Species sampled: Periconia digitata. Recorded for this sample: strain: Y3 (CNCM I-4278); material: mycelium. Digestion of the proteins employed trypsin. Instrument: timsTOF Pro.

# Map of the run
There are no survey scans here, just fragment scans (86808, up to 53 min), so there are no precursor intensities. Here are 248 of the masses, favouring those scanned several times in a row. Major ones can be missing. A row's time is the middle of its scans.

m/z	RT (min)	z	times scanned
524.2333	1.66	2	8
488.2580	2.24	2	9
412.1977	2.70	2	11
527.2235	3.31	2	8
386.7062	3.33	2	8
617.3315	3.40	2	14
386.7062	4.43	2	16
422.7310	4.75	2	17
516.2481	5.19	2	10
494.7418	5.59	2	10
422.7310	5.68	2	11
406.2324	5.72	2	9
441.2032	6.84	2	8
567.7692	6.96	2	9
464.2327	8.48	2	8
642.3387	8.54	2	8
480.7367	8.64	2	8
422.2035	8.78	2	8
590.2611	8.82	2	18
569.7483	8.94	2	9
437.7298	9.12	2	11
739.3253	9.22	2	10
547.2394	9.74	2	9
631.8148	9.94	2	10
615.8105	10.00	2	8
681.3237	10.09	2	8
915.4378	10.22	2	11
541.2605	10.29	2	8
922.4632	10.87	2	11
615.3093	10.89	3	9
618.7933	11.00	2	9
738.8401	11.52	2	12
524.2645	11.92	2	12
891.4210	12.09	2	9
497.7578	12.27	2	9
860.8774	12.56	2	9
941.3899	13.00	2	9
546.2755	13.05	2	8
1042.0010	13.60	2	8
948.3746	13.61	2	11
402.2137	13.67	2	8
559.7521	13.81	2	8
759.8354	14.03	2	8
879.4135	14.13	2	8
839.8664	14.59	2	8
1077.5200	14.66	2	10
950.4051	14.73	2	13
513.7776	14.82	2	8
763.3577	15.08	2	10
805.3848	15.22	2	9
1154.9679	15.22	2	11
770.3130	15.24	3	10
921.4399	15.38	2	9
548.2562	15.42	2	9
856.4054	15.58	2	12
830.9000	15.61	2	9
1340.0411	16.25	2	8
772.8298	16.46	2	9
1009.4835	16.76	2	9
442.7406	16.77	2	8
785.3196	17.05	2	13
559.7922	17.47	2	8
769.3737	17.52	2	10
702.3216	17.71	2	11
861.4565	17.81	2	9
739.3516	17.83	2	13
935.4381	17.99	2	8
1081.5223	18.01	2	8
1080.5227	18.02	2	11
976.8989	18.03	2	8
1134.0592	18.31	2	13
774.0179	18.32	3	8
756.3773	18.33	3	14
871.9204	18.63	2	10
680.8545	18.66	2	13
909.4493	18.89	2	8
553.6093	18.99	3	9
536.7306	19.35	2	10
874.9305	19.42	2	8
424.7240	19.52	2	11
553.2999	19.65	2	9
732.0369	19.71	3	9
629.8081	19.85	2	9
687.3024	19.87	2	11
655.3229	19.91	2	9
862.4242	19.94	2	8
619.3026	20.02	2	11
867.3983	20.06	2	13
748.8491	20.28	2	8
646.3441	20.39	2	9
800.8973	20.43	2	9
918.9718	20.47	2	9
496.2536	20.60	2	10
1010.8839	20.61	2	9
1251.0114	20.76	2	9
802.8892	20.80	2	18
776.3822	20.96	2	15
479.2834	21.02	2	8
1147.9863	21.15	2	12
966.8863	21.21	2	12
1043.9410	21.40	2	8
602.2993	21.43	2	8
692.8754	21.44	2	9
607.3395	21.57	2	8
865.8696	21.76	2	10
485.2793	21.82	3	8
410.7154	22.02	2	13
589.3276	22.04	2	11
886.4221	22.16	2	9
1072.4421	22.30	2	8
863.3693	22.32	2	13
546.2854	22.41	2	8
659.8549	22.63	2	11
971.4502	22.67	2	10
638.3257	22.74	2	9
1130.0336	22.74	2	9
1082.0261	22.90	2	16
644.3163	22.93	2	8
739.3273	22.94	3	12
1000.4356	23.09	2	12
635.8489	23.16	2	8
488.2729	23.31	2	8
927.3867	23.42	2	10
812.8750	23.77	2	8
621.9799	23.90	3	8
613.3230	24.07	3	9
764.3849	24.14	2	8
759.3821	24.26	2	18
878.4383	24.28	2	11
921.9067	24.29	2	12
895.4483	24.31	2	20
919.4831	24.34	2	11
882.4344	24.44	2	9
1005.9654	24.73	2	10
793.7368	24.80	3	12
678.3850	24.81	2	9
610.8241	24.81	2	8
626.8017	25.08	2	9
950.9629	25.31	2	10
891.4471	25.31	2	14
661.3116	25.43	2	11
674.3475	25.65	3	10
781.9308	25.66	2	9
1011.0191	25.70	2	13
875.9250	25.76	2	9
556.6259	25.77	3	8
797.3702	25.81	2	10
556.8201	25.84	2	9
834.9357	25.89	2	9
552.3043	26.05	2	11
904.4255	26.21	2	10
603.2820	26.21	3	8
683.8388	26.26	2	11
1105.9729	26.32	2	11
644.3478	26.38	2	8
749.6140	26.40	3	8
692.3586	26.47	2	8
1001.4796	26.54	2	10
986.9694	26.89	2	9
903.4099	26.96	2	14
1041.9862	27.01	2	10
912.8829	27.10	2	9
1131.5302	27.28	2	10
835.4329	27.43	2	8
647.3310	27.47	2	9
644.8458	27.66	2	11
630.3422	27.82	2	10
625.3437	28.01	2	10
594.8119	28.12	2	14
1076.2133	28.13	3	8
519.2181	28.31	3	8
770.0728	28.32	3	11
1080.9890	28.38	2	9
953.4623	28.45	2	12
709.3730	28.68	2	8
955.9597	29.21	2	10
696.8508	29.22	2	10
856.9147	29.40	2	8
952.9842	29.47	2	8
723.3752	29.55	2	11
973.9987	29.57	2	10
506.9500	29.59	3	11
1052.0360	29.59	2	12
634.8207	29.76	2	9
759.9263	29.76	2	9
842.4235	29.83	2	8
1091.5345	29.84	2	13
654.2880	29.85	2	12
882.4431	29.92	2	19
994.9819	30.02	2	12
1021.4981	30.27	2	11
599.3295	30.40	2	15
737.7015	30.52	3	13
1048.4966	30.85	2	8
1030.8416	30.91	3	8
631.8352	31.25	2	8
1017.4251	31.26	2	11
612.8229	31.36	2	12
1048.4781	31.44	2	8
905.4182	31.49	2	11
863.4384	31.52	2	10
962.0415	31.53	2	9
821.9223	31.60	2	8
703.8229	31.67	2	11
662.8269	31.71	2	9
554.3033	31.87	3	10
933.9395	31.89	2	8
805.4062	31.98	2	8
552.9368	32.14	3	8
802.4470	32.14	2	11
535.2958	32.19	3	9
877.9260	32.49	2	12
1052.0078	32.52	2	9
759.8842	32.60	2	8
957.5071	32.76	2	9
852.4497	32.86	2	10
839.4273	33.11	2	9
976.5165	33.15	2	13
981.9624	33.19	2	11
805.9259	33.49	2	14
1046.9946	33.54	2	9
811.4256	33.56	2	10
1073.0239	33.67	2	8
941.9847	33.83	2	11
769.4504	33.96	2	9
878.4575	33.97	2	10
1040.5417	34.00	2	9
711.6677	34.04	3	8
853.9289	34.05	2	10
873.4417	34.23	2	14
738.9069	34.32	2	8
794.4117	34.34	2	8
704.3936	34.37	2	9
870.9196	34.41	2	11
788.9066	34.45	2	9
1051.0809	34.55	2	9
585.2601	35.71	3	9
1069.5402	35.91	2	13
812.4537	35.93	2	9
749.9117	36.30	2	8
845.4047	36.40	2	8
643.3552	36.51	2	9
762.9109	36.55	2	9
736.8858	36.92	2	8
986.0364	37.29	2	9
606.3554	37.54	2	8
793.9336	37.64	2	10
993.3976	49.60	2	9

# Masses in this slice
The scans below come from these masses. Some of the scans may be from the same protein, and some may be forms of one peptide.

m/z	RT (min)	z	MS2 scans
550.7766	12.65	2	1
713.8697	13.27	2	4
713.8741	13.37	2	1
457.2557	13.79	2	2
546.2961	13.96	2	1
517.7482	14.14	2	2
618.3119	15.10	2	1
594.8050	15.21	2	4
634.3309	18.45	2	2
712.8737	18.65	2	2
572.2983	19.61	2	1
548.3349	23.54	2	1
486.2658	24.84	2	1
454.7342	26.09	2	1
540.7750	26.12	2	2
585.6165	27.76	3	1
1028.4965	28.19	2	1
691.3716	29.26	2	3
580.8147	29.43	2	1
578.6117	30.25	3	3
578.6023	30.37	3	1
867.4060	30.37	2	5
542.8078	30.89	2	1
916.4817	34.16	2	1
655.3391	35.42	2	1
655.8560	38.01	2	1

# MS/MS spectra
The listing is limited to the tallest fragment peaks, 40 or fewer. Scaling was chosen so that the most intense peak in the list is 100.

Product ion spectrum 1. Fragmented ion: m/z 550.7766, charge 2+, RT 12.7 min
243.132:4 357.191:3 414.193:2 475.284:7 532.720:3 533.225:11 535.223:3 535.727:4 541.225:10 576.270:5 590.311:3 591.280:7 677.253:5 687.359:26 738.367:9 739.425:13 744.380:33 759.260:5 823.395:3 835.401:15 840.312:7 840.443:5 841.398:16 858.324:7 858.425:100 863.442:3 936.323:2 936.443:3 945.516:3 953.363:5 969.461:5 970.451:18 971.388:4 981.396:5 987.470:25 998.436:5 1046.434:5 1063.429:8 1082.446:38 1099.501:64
Peaks accounted for:
475.284 y5
590.311 y6 +D
687.359 y7 +P
744.380 y8 +G
858.425 y9 +N
987.470 y10 +E
243.132 b2 +LE
414.193 b4 +NG
841.398 y9-NH3
969.461 y10-H2O
970.451 y10-NH3
835.401 b9-H2O
936.443 b10-H2O
Putative peptide: LENGPDGLGTK, firm, 99%

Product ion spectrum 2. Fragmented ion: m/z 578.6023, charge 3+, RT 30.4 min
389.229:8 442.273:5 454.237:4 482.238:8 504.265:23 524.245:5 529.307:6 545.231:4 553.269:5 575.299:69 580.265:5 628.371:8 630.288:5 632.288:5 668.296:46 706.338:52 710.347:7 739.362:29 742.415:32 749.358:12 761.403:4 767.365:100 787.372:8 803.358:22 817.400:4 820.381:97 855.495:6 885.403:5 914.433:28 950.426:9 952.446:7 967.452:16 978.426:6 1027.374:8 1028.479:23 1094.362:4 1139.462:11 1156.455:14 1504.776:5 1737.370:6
Peaks accounted for:
504.265 y4
575.299 y5 +A
706.338 y6 +M
820.381 y7 +N
967.452 y8 +F
482.238 b5
553.269 b6 +A
668.296 b7 +D
767.365 b8 +V
914.433 b9 +F
1028.479 b10 +N
580.265 b11²⁺ +M
803.358 y7-NH3
950.426 y8-NH3
749.358 b8-H2O
454.237 a5
Putative peptide: GSSLHADVFNMADLEK, firm, 99%

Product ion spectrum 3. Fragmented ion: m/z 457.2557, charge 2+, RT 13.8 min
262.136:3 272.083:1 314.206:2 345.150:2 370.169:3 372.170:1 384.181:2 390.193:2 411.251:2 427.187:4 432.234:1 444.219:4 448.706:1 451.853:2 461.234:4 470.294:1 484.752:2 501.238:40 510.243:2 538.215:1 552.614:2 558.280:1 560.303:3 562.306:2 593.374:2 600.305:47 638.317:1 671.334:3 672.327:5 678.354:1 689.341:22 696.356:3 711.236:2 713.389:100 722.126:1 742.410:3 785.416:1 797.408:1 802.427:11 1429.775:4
Peaks accounted for:
444.219 y4
501.238 y5 +G
600.305 y6 +V
713.389 y7 +L
314.206 b3 +TVL
470.294 b5 +VG
370.169 y3-NH3
427.187 y4-NH3
696.356 y7-NH3
Putative peptide: TVLVGGPDR, firm, 99%

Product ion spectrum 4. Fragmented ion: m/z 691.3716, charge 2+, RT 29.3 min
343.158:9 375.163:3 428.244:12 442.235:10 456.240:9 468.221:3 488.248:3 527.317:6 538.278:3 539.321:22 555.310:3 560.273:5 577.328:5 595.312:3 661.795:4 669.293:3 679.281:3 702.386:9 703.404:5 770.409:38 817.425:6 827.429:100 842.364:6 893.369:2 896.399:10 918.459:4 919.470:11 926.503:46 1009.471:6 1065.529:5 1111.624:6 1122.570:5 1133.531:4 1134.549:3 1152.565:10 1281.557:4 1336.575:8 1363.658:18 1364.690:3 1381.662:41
Peaks accounted for:
560.273 y5
770.409 y7 +PL
827.429 y8 +G
926.503 y9 +V
343.158 b3 +LDN
456.240 b4 +L
555.310 b5 +V
538.278 b5-NH3
428.244 a4
527.317 a5
Putative peptide: LDNLVGPLAEANR, firm, 99%

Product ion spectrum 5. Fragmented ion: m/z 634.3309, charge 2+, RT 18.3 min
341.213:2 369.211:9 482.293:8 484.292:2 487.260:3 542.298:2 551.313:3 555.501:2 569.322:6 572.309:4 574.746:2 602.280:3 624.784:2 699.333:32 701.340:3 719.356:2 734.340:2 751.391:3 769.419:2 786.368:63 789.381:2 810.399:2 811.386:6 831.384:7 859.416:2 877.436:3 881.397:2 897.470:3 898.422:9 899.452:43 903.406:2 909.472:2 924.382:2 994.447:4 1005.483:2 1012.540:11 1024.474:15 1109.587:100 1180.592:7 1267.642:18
Peaks accounted for:
487.260 y4
602.280 y5 +D
699.333 y6 +P
786.368 y7 +S
899.452 y8 +L
1012.540 y9 +L
1109.587 y10 +P
369.211 b4
482.293 b5 +L
569.322 b6 +S
909.472 b9 +PDQ
551.313 b6-H2O
341.213 a4
Putative peptide: SAPLLSPDQPSR, firm, 99%

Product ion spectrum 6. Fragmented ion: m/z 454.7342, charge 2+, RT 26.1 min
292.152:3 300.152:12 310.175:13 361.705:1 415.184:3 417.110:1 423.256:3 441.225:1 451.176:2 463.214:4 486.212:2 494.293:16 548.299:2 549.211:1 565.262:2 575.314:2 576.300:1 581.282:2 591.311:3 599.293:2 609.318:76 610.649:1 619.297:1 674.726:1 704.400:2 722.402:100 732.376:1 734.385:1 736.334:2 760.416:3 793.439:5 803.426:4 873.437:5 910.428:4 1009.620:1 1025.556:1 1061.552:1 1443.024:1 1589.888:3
Peaks accounted for:
310.175 y2 +YK
423.256 y3 +I
494.293 y4 +A
609.318 y5 +D
722.402 y6 +L
361.705 y6²⁺
793.439 y7 +A
300.152 b3 +DAL
486.212 b5 +DA
599.293 b6 +I
591.311 y5-H2O
581.282 b6-H2O
463.214 int DAIY
Putative peptide: DALDAIYK, firm, 99%

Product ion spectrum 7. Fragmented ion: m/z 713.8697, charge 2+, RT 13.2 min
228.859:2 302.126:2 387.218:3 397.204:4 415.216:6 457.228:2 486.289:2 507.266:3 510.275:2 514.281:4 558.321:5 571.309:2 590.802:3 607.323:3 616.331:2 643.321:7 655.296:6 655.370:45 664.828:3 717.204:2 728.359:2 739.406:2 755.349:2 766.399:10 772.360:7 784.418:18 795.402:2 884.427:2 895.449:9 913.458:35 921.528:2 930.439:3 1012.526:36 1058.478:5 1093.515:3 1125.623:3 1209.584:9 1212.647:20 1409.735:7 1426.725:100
Peaks accounted for:
558.321 y5
655.370 y6 +P
784.418 y7 +E
913.458 y8 +E
457.228 y8²⁺
1012.526 y9 +V
1125.623 y10 +L
1212.647 y11 +S
415.216 b4
514.281 b5 +V
643.321 b6 +E
772.360 b7 +E
1209.584 b11
766.399 y7-H2O
895.449 y8-H2O
397.204 b4-H2O
387.218 a4
486.289 a5
1426.725 p
Putative peptide: VDSLVEEPPKDAK, firm, 99%

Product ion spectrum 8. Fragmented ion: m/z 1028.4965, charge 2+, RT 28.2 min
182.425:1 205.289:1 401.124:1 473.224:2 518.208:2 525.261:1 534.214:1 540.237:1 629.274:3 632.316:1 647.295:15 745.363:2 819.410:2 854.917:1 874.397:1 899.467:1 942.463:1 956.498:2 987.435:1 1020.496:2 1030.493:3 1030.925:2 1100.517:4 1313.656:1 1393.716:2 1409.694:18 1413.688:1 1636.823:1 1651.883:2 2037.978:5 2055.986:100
Peaks accounted for:
1409.694 y14
1636.823 y16 +NI
534.214 b6
647.295 b7 +I
987.435 b10 +PEN
1100.517 b11 +L
2055.986 p
Putative peptide: SSSSANIPENLPEVGGDGVAR, good, 90%

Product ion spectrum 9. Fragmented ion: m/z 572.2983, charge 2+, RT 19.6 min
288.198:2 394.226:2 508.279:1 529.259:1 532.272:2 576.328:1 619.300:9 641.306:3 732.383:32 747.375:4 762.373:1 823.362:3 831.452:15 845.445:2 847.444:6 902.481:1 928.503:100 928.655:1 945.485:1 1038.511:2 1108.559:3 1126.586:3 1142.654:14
Peaks accounted for:
288.198 y2 +LR
532.272 y4 +ED
619.300 y5 +S
732.383 y6 +L
831.452 y7 +V
928.503 y8 +P
641.306 int PVLSED
Putative peptide: SQPVLSEDLR, firm, 99%

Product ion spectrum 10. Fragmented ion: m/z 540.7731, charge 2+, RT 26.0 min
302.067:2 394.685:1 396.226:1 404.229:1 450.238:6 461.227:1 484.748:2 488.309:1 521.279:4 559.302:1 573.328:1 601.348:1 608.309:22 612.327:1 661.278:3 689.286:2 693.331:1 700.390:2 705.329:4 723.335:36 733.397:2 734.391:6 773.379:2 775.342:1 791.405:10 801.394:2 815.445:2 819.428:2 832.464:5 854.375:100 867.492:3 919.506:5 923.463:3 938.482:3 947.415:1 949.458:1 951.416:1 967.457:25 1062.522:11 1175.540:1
Peaks accounted for:
450.238 y3 +FQR
521.279 y4 +A
608.309 y5 +S
723.335 y6 +D
854.375 y7 +M
967.457 y8 +L
705.329 y6-H2O
Putative peptide: ILMDSAFQR, firm, 99%

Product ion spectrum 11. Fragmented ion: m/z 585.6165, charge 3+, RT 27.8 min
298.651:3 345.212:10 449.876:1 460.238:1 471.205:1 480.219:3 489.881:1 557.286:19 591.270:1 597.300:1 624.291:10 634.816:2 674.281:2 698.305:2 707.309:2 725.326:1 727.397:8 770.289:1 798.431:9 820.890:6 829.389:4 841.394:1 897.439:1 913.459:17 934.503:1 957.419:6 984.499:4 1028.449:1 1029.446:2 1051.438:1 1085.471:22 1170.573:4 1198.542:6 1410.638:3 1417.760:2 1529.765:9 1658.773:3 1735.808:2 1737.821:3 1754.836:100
Peaks accounted for:
345.212 y3 +PTK
460.238 y4 +D
557.286 y5 +P
727.397 y7 +GI
798.431 y8 +A
913.459 y9 +D
984.499 y10 +A
634.816 y12²⁺ +HF
829.389 y15²⁺ +QNF
624.291 b5
957.419 b8 +FAD
1028.449 b9 +A
1085.471 b10 +G
1198.542 b11 +I
1410.638 b13 +PD
820.890 y15-NH3²⁺
591.270 b11-NH3²⁺
1754.836 p
Putative peptide: PQNFHFADAGIPDPTK, firm, 99%

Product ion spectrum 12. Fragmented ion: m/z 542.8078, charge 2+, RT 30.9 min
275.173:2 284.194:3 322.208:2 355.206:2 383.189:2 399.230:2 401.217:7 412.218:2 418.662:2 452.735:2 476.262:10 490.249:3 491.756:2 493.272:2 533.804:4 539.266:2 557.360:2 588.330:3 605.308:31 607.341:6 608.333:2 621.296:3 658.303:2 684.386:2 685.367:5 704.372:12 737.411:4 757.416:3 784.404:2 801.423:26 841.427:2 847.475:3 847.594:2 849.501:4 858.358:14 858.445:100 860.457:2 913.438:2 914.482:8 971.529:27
Peaks accounted for:
476.262 y4
605.308 y5 +E
704.372 y6 +V
801.423 y7 +P
401.217 y7²⁺
858.445 y8 +G
971.529 y9 +L
284.194 b3 +LLG
784.404 y7-NH3
533.804 p-H2O²⁺
383.189 int GPVE
Putative peptide: LLGPVEGIMR, firm, 99%

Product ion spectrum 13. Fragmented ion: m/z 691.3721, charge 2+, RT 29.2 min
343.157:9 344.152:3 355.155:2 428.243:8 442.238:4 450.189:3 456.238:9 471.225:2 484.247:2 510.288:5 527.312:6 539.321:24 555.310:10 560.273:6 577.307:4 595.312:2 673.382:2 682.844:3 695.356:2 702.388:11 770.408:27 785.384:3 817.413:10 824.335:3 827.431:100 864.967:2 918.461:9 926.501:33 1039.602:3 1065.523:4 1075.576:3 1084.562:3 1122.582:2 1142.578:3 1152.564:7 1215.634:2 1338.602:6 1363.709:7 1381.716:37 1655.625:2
Same precursor as scan 4 and at about the same time. The peaks in common include scan 4's b3, b4, b5, y5, y7, y8 and y9.
Peaks accounted for:
560.273 y5
770.408 y7 +PL
827.431 y8 +G
926.501 y9 +V
577.307 y11²⁺ +NL
343.157 b3 +LDN
456.238 b4 +L
555.310 b5 +V
471.225 y4-H2O
595.312 b6-NH3
1075.576 b11-H2O
527.312 a5
682.844 p-NH3²⁺
Putative peptide: LDNLVGPLAEANR, good, 90%

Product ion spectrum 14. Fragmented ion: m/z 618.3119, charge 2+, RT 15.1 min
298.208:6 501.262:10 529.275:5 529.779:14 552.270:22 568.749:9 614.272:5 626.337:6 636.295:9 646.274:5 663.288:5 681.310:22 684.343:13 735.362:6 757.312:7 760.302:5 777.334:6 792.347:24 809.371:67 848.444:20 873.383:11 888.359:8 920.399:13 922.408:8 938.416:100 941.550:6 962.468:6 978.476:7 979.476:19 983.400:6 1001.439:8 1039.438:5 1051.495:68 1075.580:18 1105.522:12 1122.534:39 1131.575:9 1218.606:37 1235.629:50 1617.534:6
Peaks accounted for:
552.270 y4
681.310 y5 +E
809.371 y6 +Q
938.416 y7 +E
1051.495 y8 +L
1122.534 y9 +A
298.208 b3 +LAL
684.343 b6 +EQE
792.347 y6-NH3
920.399 y7-H2O
1105.522 y9-NH3
Putative peptide: LALEQENYQK, firm, 99%

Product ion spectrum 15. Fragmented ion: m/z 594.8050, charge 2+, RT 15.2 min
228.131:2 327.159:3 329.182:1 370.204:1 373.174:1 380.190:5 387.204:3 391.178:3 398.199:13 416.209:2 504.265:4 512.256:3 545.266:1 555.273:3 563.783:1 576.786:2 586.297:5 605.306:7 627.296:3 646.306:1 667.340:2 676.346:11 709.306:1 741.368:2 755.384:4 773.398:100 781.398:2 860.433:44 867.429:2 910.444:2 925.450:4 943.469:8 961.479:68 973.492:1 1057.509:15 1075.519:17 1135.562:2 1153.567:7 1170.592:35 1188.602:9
Peaks accounted for:
391.178 y3 +EDK
504.265 y4 +L
605.306 y5 +T
676.346 y6 +A
773.398 y7 +P
387.204 y7²⁺
860.433 y8 +S
961.479 y9 +T
1075.519 y10 +N
228.131 b2 +LN
329.182 b3 +T
416.209 b4 +S
373.174 y3-H2O
755.384 y7-H2O
943.469 y9-H2O
1057.509 y10-H2O
398.199 b4-H2O
667.340 b7-H2O
781.398 b8-NH3
910.444 b9-NH3
586.297 p-NH3²⁺
1188.602 p
627.296 int PATLED
Putative peptide: LNTSPATLEDK, firm, 99%

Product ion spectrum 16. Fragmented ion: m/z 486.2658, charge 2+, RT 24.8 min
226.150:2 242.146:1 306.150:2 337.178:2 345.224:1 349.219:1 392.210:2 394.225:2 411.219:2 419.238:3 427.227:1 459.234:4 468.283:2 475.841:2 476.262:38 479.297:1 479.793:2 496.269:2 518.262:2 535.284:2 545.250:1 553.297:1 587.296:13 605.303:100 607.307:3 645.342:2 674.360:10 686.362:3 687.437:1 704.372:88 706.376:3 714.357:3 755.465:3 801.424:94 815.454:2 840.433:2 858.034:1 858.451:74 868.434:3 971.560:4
Relative to scan 12, the neutral mass is about 113.08 Da lighter. The peaks in common include that scan's y4, y5, y6, y7 and y8.
Peaks accounted for:
419.238 y3 +IMR
476.262 y4 +G
605.303 y5 +E
704.372 y6 +V
801.424 y7 +P
858.451 y8 +G
496.269 b5
553.297 b6 +G
459.234 y4-NH3
587.296 y5-H2O
686.362 y6-H2O
392.210 y7-H2O²⁺
840.433 y8-H2O
349.219 b4-H2O
535.284 b6-H2O
Putative peptide: LGPVEGIMR, firm, 99%

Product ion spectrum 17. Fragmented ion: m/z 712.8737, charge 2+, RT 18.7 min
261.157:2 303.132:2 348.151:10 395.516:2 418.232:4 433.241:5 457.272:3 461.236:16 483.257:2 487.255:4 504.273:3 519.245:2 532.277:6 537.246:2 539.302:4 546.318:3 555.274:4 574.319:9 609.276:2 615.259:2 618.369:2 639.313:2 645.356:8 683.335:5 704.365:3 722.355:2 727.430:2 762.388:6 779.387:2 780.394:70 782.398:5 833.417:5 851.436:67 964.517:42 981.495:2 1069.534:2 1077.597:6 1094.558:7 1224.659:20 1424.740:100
Peaks accounted for:
418.232 y4
555.274 y5 +H
683.335 y6 +Q
780.394 y7 +P
851.436 y8 +A
964.517 y9 +L
1077.597 y10 +L
539.302 y10²⁺
1224.659 y11 +F
348.151 b3 +AEF
461.236 b4 +L
574.319 b5 +L
645.356 b6 +A
504.273 b9²⁺ +PQH
1094.558 b10 +S
762.388 y7-H2O
833.417 y8-H2O
433.241 a4
704.365 p-NH3²⁺
1424.740 p
261.157 int FL
Putative peptide: AEFLLAPQHSSPK, firm, 99%

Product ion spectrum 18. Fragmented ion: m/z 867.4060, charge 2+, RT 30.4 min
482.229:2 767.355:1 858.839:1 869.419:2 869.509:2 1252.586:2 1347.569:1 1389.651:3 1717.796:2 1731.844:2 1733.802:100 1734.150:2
Peaks accounted for:
1252.586 y11
1389.651 y12 +H
482.229 b5
767.355 b8 +ADV
Putative peptide: GSSLHADVFNMADLEK, tentative, 60%

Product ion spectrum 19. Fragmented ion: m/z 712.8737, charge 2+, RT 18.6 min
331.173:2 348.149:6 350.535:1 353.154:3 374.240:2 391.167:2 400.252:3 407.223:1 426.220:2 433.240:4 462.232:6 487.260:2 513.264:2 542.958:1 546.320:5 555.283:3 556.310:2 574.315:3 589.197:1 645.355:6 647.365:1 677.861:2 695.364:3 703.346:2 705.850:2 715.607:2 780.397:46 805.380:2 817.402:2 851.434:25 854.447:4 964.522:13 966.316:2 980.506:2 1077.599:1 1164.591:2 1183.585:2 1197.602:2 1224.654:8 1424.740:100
Same precursor as scan 17 and at about the same time. Recurring here: that scan's b5, b6, y5, y7, y8, y9, y10 and y11.
Peaks accounted for:
555.283 y5
780.397 y7 +PQ
851.434 y8 +A
426.220 y8²⁺
964.522 y9 +L
1077.599 y10 +L
1224.654 y11 +F
348.149 b3 +AEF
574.315 b5 +LL
645.355 b6 +A
556.310 b5-H2O
1424.740 p
353.154 int QHS
374.240 int FLL
Putative peptide: AEFLLAPQHSSPK, firm, 99%

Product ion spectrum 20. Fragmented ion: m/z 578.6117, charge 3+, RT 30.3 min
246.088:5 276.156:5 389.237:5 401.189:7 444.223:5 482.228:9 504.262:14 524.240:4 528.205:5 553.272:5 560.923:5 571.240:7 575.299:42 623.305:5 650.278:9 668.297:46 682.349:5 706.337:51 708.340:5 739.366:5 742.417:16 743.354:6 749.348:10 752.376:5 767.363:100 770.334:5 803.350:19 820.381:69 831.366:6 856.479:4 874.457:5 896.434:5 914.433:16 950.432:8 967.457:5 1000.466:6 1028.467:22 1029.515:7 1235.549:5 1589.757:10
Same precursor as scan 2 and at about the same time. The peaks in common include scan 2's b8, b9, b10, y4, y5, y6, y7 and y8.
Peaks accounted for:
276.156 y2 +EK
389.237 y3 +L
504.262 y4 +D
575.299 y5 +A
706.337 y6 +M
820.381 y7 +N
967.457 y8 +F
1589.757 y14
482.228 b5
553.272 b6 +A
668.297 b7 +D
767.363 b8 +V
914.433 b9 +F
1028.467 b10 +N
803.350 y7-NH3
950.432 y8-NH3
1235.549 y11-NH3
743.354 y13-NH3²⁺
650.278 b7-H2O
749.348 b8-H2O
896.434 b9-H2O
739.366 a8
246.088 int NM
Putative peptide: GSSLHADVFNMADLEK, firm, 99%

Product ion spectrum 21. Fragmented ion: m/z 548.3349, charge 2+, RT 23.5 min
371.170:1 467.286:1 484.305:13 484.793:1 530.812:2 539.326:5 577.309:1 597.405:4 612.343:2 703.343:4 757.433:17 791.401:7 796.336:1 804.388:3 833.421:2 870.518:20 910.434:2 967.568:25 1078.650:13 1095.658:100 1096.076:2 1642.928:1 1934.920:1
Peaks accounted for:
597.405 y5
757.433 y6 +C(cam)
870.518 y7 +L
967.568 y8 +P
612.343 b5
539.326 p-H2O²⁺
1095.658 p
371.170 int PLC(cam)
Putative peptide: KPLC(cam)LPLVR, firm, 99%

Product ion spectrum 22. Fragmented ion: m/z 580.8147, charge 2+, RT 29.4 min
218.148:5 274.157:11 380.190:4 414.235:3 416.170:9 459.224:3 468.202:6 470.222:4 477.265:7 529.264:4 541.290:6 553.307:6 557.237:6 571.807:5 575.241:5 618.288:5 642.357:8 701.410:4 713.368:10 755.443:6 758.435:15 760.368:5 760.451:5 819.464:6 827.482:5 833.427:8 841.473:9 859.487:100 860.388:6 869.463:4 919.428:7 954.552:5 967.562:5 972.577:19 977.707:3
Peaks accounted for:
701.410 y7
758.435 y8 +G
859.487 y9 +T
972.577 y10 +I
575.241 b6
841.473 y9-H2O
954.552 y10-H2O
557.237 b6-H2O
869.463 b9-H2O
274.157 a3
571.807 p-H2O²⁺
Putative peptide: MGITGDAIKALA, good, 90%

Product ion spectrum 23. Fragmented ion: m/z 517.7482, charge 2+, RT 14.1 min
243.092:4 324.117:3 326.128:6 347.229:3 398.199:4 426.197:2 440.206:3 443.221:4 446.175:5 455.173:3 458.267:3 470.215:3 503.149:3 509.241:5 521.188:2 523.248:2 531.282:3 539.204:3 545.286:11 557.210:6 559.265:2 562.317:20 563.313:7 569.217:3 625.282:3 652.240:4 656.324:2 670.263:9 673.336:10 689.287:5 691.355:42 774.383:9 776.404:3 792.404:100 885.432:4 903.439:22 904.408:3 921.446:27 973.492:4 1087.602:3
Peaks accounted for:
347.229 y3 +LSK
562.317 y5 +NT
691.355 y6 +E
792.404 y7 +T
921.446 y8 +E
243.092 b2 +(ac)-AE
545.286 y5-NH3
673.336 y6-H2O
774.383 y7-H2O
903.439 y8-H2O
904.408 y8-NH3
326.128 b3-H2O
455.173 b4-H2O
569.217 b5-H2O
670.263 b6-H2O
509.241 p-NH3²⁺
Putative peptide: (ac)-AETENTLSK, firm, 99%

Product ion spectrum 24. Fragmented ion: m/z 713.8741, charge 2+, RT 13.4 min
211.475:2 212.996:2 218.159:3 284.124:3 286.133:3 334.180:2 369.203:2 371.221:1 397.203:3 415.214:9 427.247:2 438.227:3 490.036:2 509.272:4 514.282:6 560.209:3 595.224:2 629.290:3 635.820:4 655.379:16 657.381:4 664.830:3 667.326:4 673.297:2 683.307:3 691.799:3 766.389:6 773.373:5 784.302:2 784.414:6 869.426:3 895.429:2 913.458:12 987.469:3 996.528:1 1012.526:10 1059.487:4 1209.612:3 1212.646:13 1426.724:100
Same precursor as scan 7 and at about the same time. Shared peaks include that scan's b4, b5, y6, y7, y8, y9 and y11.
Peaks accounted for:
655.379 y6
784.414 y7 +E
913.458 y8 +E
1012.526 y9 +V
1212.646 y11 +SL
415.214 b4
514.282 b5 +V
869.426 b8 +EEP
1209.612 b11 +PKD
284.124 b3-H2O
397.203 b4-H2O
509.272 int PPKDA
Putative peptide: VDSLVEEPPKDAK, firm, 99%

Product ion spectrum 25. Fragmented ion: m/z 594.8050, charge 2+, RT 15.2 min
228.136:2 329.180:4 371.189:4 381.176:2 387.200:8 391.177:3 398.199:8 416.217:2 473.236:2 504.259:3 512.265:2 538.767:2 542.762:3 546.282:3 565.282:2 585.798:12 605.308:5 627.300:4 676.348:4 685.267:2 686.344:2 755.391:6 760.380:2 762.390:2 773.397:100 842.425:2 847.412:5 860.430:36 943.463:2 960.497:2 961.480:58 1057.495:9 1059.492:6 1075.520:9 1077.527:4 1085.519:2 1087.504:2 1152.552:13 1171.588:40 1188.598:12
Same precursor as scan 15 and at about the same time. The peaks in common include scan 15's y4, y5, y6, y7, y7²⁺, y8, y9 and y10.
Peaks accounted for:
391.177 y3 +EDK
504.259 y4 +L
605.308 y5 +T
676.348 y6 +A
773.397 y7 +P
387.200 y7²⁺
860.430 y8 +S
961.480 y9 +T
1075.520 y10 +N
228.136 b2 +LN
329.180 b3 +T
416.217 b4 +S
755.391 y7-H2O
842.425 y8-H2O
943.463 y9-H2O
1057.495 y10-H2O
398.199 b4-H2O
585.798 p-H2O²⁺
1188.598 p
512.265 int PATLE
Putative peptide: LNTSPATLEDK, firm, 99%

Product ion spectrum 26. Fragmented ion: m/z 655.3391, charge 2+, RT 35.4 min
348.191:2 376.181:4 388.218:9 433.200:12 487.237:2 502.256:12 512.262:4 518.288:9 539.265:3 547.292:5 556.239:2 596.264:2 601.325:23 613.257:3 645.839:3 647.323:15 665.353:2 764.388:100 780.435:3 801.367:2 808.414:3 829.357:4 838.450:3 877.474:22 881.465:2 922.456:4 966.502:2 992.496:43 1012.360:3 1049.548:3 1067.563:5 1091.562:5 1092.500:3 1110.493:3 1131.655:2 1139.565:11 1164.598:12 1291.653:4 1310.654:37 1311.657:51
Peaks accounted for:
388.218 y4
502.256 y5 +N
601.325 y6 +V
764.388 y7 +Y
877.474 y8 +I
992.496 y9 +D
1139.565 y10 +F
433.200 b4
808.414 b7 +IYV
922.456 b8 +N
376.181 int LFD
Putative peptide: GLFDIYVNPSGK, firm, 99%

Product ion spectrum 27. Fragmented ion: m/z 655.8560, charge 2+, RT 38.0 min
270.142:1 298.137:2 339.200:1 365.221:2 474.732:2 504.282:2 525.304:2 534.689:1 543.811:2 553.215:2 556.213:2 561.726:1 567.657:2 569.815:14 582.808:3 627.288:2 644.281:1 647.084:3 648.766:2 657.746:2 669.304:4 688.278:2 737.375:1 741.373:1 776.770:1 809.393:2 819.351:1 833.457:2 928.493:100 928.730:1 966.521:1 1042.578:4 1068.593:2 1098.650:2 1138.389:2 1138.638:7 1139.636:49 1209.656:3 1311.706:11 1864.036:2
Peaks accounted for:
928.493 y8
1138.638 y10 +PL
569.815 y10²⁺
1209.656 y11 +A
270.142 b3 +TAP
365.221 b4-H2O
669.304 int PDLDDI
Putative peptide: TAPLPDLDDILK, good, 90%

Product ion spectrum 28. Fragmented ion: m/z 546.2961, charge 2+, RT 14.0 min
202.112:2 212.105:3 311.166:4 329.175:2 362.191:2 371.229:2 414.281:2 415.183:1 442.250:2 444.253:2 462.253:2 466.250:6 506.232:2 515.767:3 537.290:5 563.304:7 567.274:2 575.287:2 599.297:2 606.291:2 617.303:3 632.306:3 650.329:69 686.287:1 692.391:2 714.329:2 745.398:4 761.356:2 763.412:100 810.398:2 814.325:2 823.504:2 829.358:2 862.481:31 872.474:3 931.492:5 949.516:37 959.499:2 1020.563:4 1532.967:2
Peaks accounted for:
462.253 y4
563.304 y5 +T
650.329 y6 +S
763.412 y7 +I
862.481 y8 +V
949.516 y9 +S
1020.563 y10 +A
329.175 b4
444.253 y4-H2O
745.398 y7-H2O
931.492 y9-H2O
466.250 y9-H2O²⁺
212.105 b3-H2O
311.166 b4-H2O
537.290 p-H2O²⁺
371.229 int ASVI
Putative peptide: AASVISTSEVK, firm, 99%

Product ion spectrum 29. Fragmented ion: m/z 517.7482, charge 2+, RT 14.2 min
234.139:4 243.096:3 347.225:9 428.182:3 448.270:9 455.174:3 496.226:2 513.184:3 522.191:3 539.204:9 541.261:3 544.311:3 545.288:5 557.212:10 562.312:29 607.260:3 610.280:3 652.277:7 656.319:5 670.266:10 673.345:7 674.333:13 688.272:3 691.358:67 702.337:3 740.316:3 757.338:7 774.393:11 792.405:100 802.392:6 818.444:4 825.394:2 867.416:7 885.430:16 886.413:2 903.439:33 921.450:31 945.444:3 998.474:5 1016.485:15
The same precursor as scan 23 and at about the same time. Shared peaks include scan 23's b2, y3, y5, y6, y7 and y8.
Peaks accounted for:
234.139 y2 +SK
347.225 y3 +L
448.270 y4 +T
562.312 y5 +N
691.358 y6 +E
792.405 y7 +T
921.450 y8 +E
243.096 b2 +(ac)-AE
688.272 b6
544.311 y5-H2O
545.288 y5-NH3
673.345 y6-H2O
674.333 y6-NH3
774.393 y7-H2O
903.439 y8-H2O
455.174 b4-H2O
670.266 b6-H2O
Putative peptide: (ac)-AETENTLSK, firm, 99%

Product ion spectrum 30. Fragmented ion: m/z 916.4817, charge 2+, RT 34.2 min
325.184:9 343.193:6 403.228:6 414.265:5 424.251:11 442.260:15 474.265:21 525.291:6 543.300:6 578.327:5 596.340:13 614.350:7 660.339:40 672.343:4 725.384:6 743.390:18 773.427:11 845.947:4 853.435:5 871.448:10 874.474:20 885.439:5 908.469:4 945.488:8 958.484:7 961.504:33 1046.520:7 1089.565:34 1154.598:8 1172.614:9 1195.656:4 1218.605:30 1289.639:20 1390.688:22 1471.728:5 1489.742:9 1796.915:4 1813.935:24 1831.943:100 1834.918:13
Peaks accounted for:
403.228 y3 +LDR
474.265 y4 +A
660.339 y5 +W
773.427 y6 +L
874.474 y7 +T
961.504 y8 +S
1089.565 y9 +Q
1218.605 y10 +E
1289.639 y11 +A
1390.688 y12 +T
343.193 b4
442.260 b5 +V
614.350 b7 +TA
743.390 b8 +E
871.448 b9 +Q
958.484 b10 +S
1172.614 b12 +TL
325.184 b4-H2O
424.251 b5-H2O
596.340 b7-H2O
725.384 b8-H2O
853.435 b9-H2O
1154.598 b12-H2O
1831.943 p
Putative peptide: AATVVTAEQSTLWALDR, firm, 99%

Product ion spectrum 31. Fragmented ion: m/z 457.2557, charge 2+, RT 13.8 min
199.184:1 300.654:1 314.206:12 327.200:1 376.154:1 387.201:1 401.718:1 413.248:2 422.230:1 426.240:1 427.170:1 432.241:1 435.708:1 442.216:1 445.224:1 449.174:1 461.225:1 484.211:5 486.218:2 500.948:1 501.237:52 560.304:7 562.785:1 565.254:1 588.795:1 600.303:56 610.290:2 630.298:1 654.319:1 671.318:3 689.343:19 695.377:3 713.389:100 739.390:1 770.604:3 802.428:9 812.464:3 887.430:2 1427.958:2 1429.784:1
Same precursor as scan 3 and at about the same time. Recurring here: scan 3's b3, y5, y6 and y7.
Peaks accounted for:
387.201 y3 +PDR
501.237 y5 +GG
600.303 y6 +V
300.654 y6²⁺
713.389 y7 +L
812.464 y8 +V
314.206 b3 +TVL
739.390 b8
484.211 y5-NH3
695.377 y7-H2O
327.200 int LVGG
Putative peptide: TVLVGGPDR, firm, 99%

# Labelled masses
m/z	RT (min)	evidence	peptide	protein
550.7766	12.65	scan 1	LENGPDGLGTK	cAMP-dependent protein kinase regulatory subunit (A0A9W4UV48)
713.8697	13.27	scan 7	VDSLVEEPPKDAK	DUF6699 domain-containing protein (A0A9W4XCT3)
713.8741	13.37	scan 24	VDSLVEEPPKDAK	DUF6699 domain-containing protein (A0A9W4XCT3)
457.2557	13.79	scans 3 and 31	TVLVGGPDR	Cytochrome P450 (A0A9W4XED7)
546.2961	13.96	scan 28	AASVISTSEVK	cAMP-dependent protein kinase regulatory subunit (A0A9W4UV48)
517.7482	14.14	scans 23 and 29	(ac)-AETENTLSK	DUF6699 domain-containing protein (A0A9W4XCT3)
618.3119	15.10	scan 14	LALEQENYQK	Nineteen complex-related protein 2-domain-containing protein (A0A9W4U4P5)
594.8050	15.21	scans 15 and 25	LNTSPATLEDK	DUF6699 domain-containing protein (A0A9W4XCT3)
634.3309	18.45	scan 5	SAPLLSPDQPSR	HCP-like protein (A0A9W4U5N6)
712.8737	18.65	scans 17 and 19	AEFLLAPQHSSPK	cAMP-dependent protein kinase regulatory subunit (A0A9W4UV48)
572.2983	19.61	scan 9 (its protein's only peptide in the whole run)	SQPVLSEDLR	Uncharacterized protein (A0A9W4UU95) (rests on one peptide)
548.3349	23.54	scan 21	KPLC(cam)LPLVR	DUF6699 domain-containing protein (A0A9W4XCT3)
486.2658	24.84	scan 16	LGPVEGIMR	cAMP-dependent protein kinase regulatory subunit (A0A9W4UV48)
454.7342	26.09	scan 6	DALDAIYK	DUF6699 domain-containing protein (A0A9W4XCT3)
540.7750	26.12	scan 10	ILMDSAFQR	cAMP-dependent protein kinase regulatory subunit (A0A9W4UV48)
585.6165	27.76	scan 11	PQNFHFADAGIPDPTK	Cytochrome P450 (A0A9W4XED7)
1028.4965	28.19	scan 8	SSSSANIPENLPEVGGDGVAR	HCP-like protein (A0A9W4U5N6)
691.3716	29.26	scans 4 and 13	LDNLVGPLAEANR	Cytochrome P450 (A0A9W4XED7)
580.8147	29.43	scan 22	MGITGDAIKALA	Cytochrome P450 (A0A9W4XED7)
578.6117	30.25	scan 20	GSSLHADVFNMADLEK	DUF6699 domain-containing protein (A0A9W4XCT3)
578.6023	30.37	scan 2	GSSLHADVFNMADLEK	DUF6699 domain-containing protein (A0A9W4XCT3)
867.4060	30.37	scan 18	GSSLHADVFNMADLEK (uncertain)	DUF6699 domain-containing protein (A0A9W4XCT3), if the peptide is right
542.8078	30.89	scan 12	LLGPVEGIMR	cAMP-dependent protein kinase regulatory subunit (A0A9W4UV48)
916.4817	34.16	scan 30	AATVVTAEQSTLWALDR	cAMP-dependent protein kinase regulatory subunit (A0A9W4UV48)
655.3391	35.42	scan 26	GLFDIYVNPSGK	cAMP-dependent protein kinase regulatory subunit (A0A9W4UV48)
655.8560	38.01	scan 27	TAPLPDLDDILK	Nineteen complex-related protein 2-domain-containing protein (A0A9W4U4P5)

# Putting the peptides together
- Scans 1, 10, 12, 16, 17, 19, 26, 28 and 30: 8 peptides of cAMP-dependent protein kinase regulatory subunit (PDIGIT_LOCUS15636, A0A9W4UV48). These scans cover residues 43-55, 246-268, 290-306, 312-320, 410-420 and 432-441 of its 459 residues.
- Scans 2, 6, 7, 15, 20, 21, 23, 24, 25 and 29: 6 peptides of DUF6699 domain-containing protein (PDIGIT_LOCUS108, A0A9W4XCT3). These scans cover residues 2-23, 29-44, 62-72, 77-85 and 109-116 of its 169 residues. Scan 18 may belong here too.
- Scans 3, 4, 11, 13, 22 and 31: 4 peptides of Cytochrome P450 (PDIGIT_LOCUS1689, A0A9W4XED7). These scans cover residues 1-12, 56-64, 166-178 and 514-529 of its 538 residues.
- Scans 5 and 8: 2 peptides of HCP-like protein (PDIGIT_LOCUS2314, A0A9W4U5N6). These scans cover residues 61-72 and 107-127 of its 399 residues.
- Scans 14 and 27: 2 peptides of Nineteen complex-related protein 2-domain-containing protein (PDIGIT_LOCUS2237, A0A9W4U4P5). These scans cover residues 196-205 and 335-346 of its 440 residues.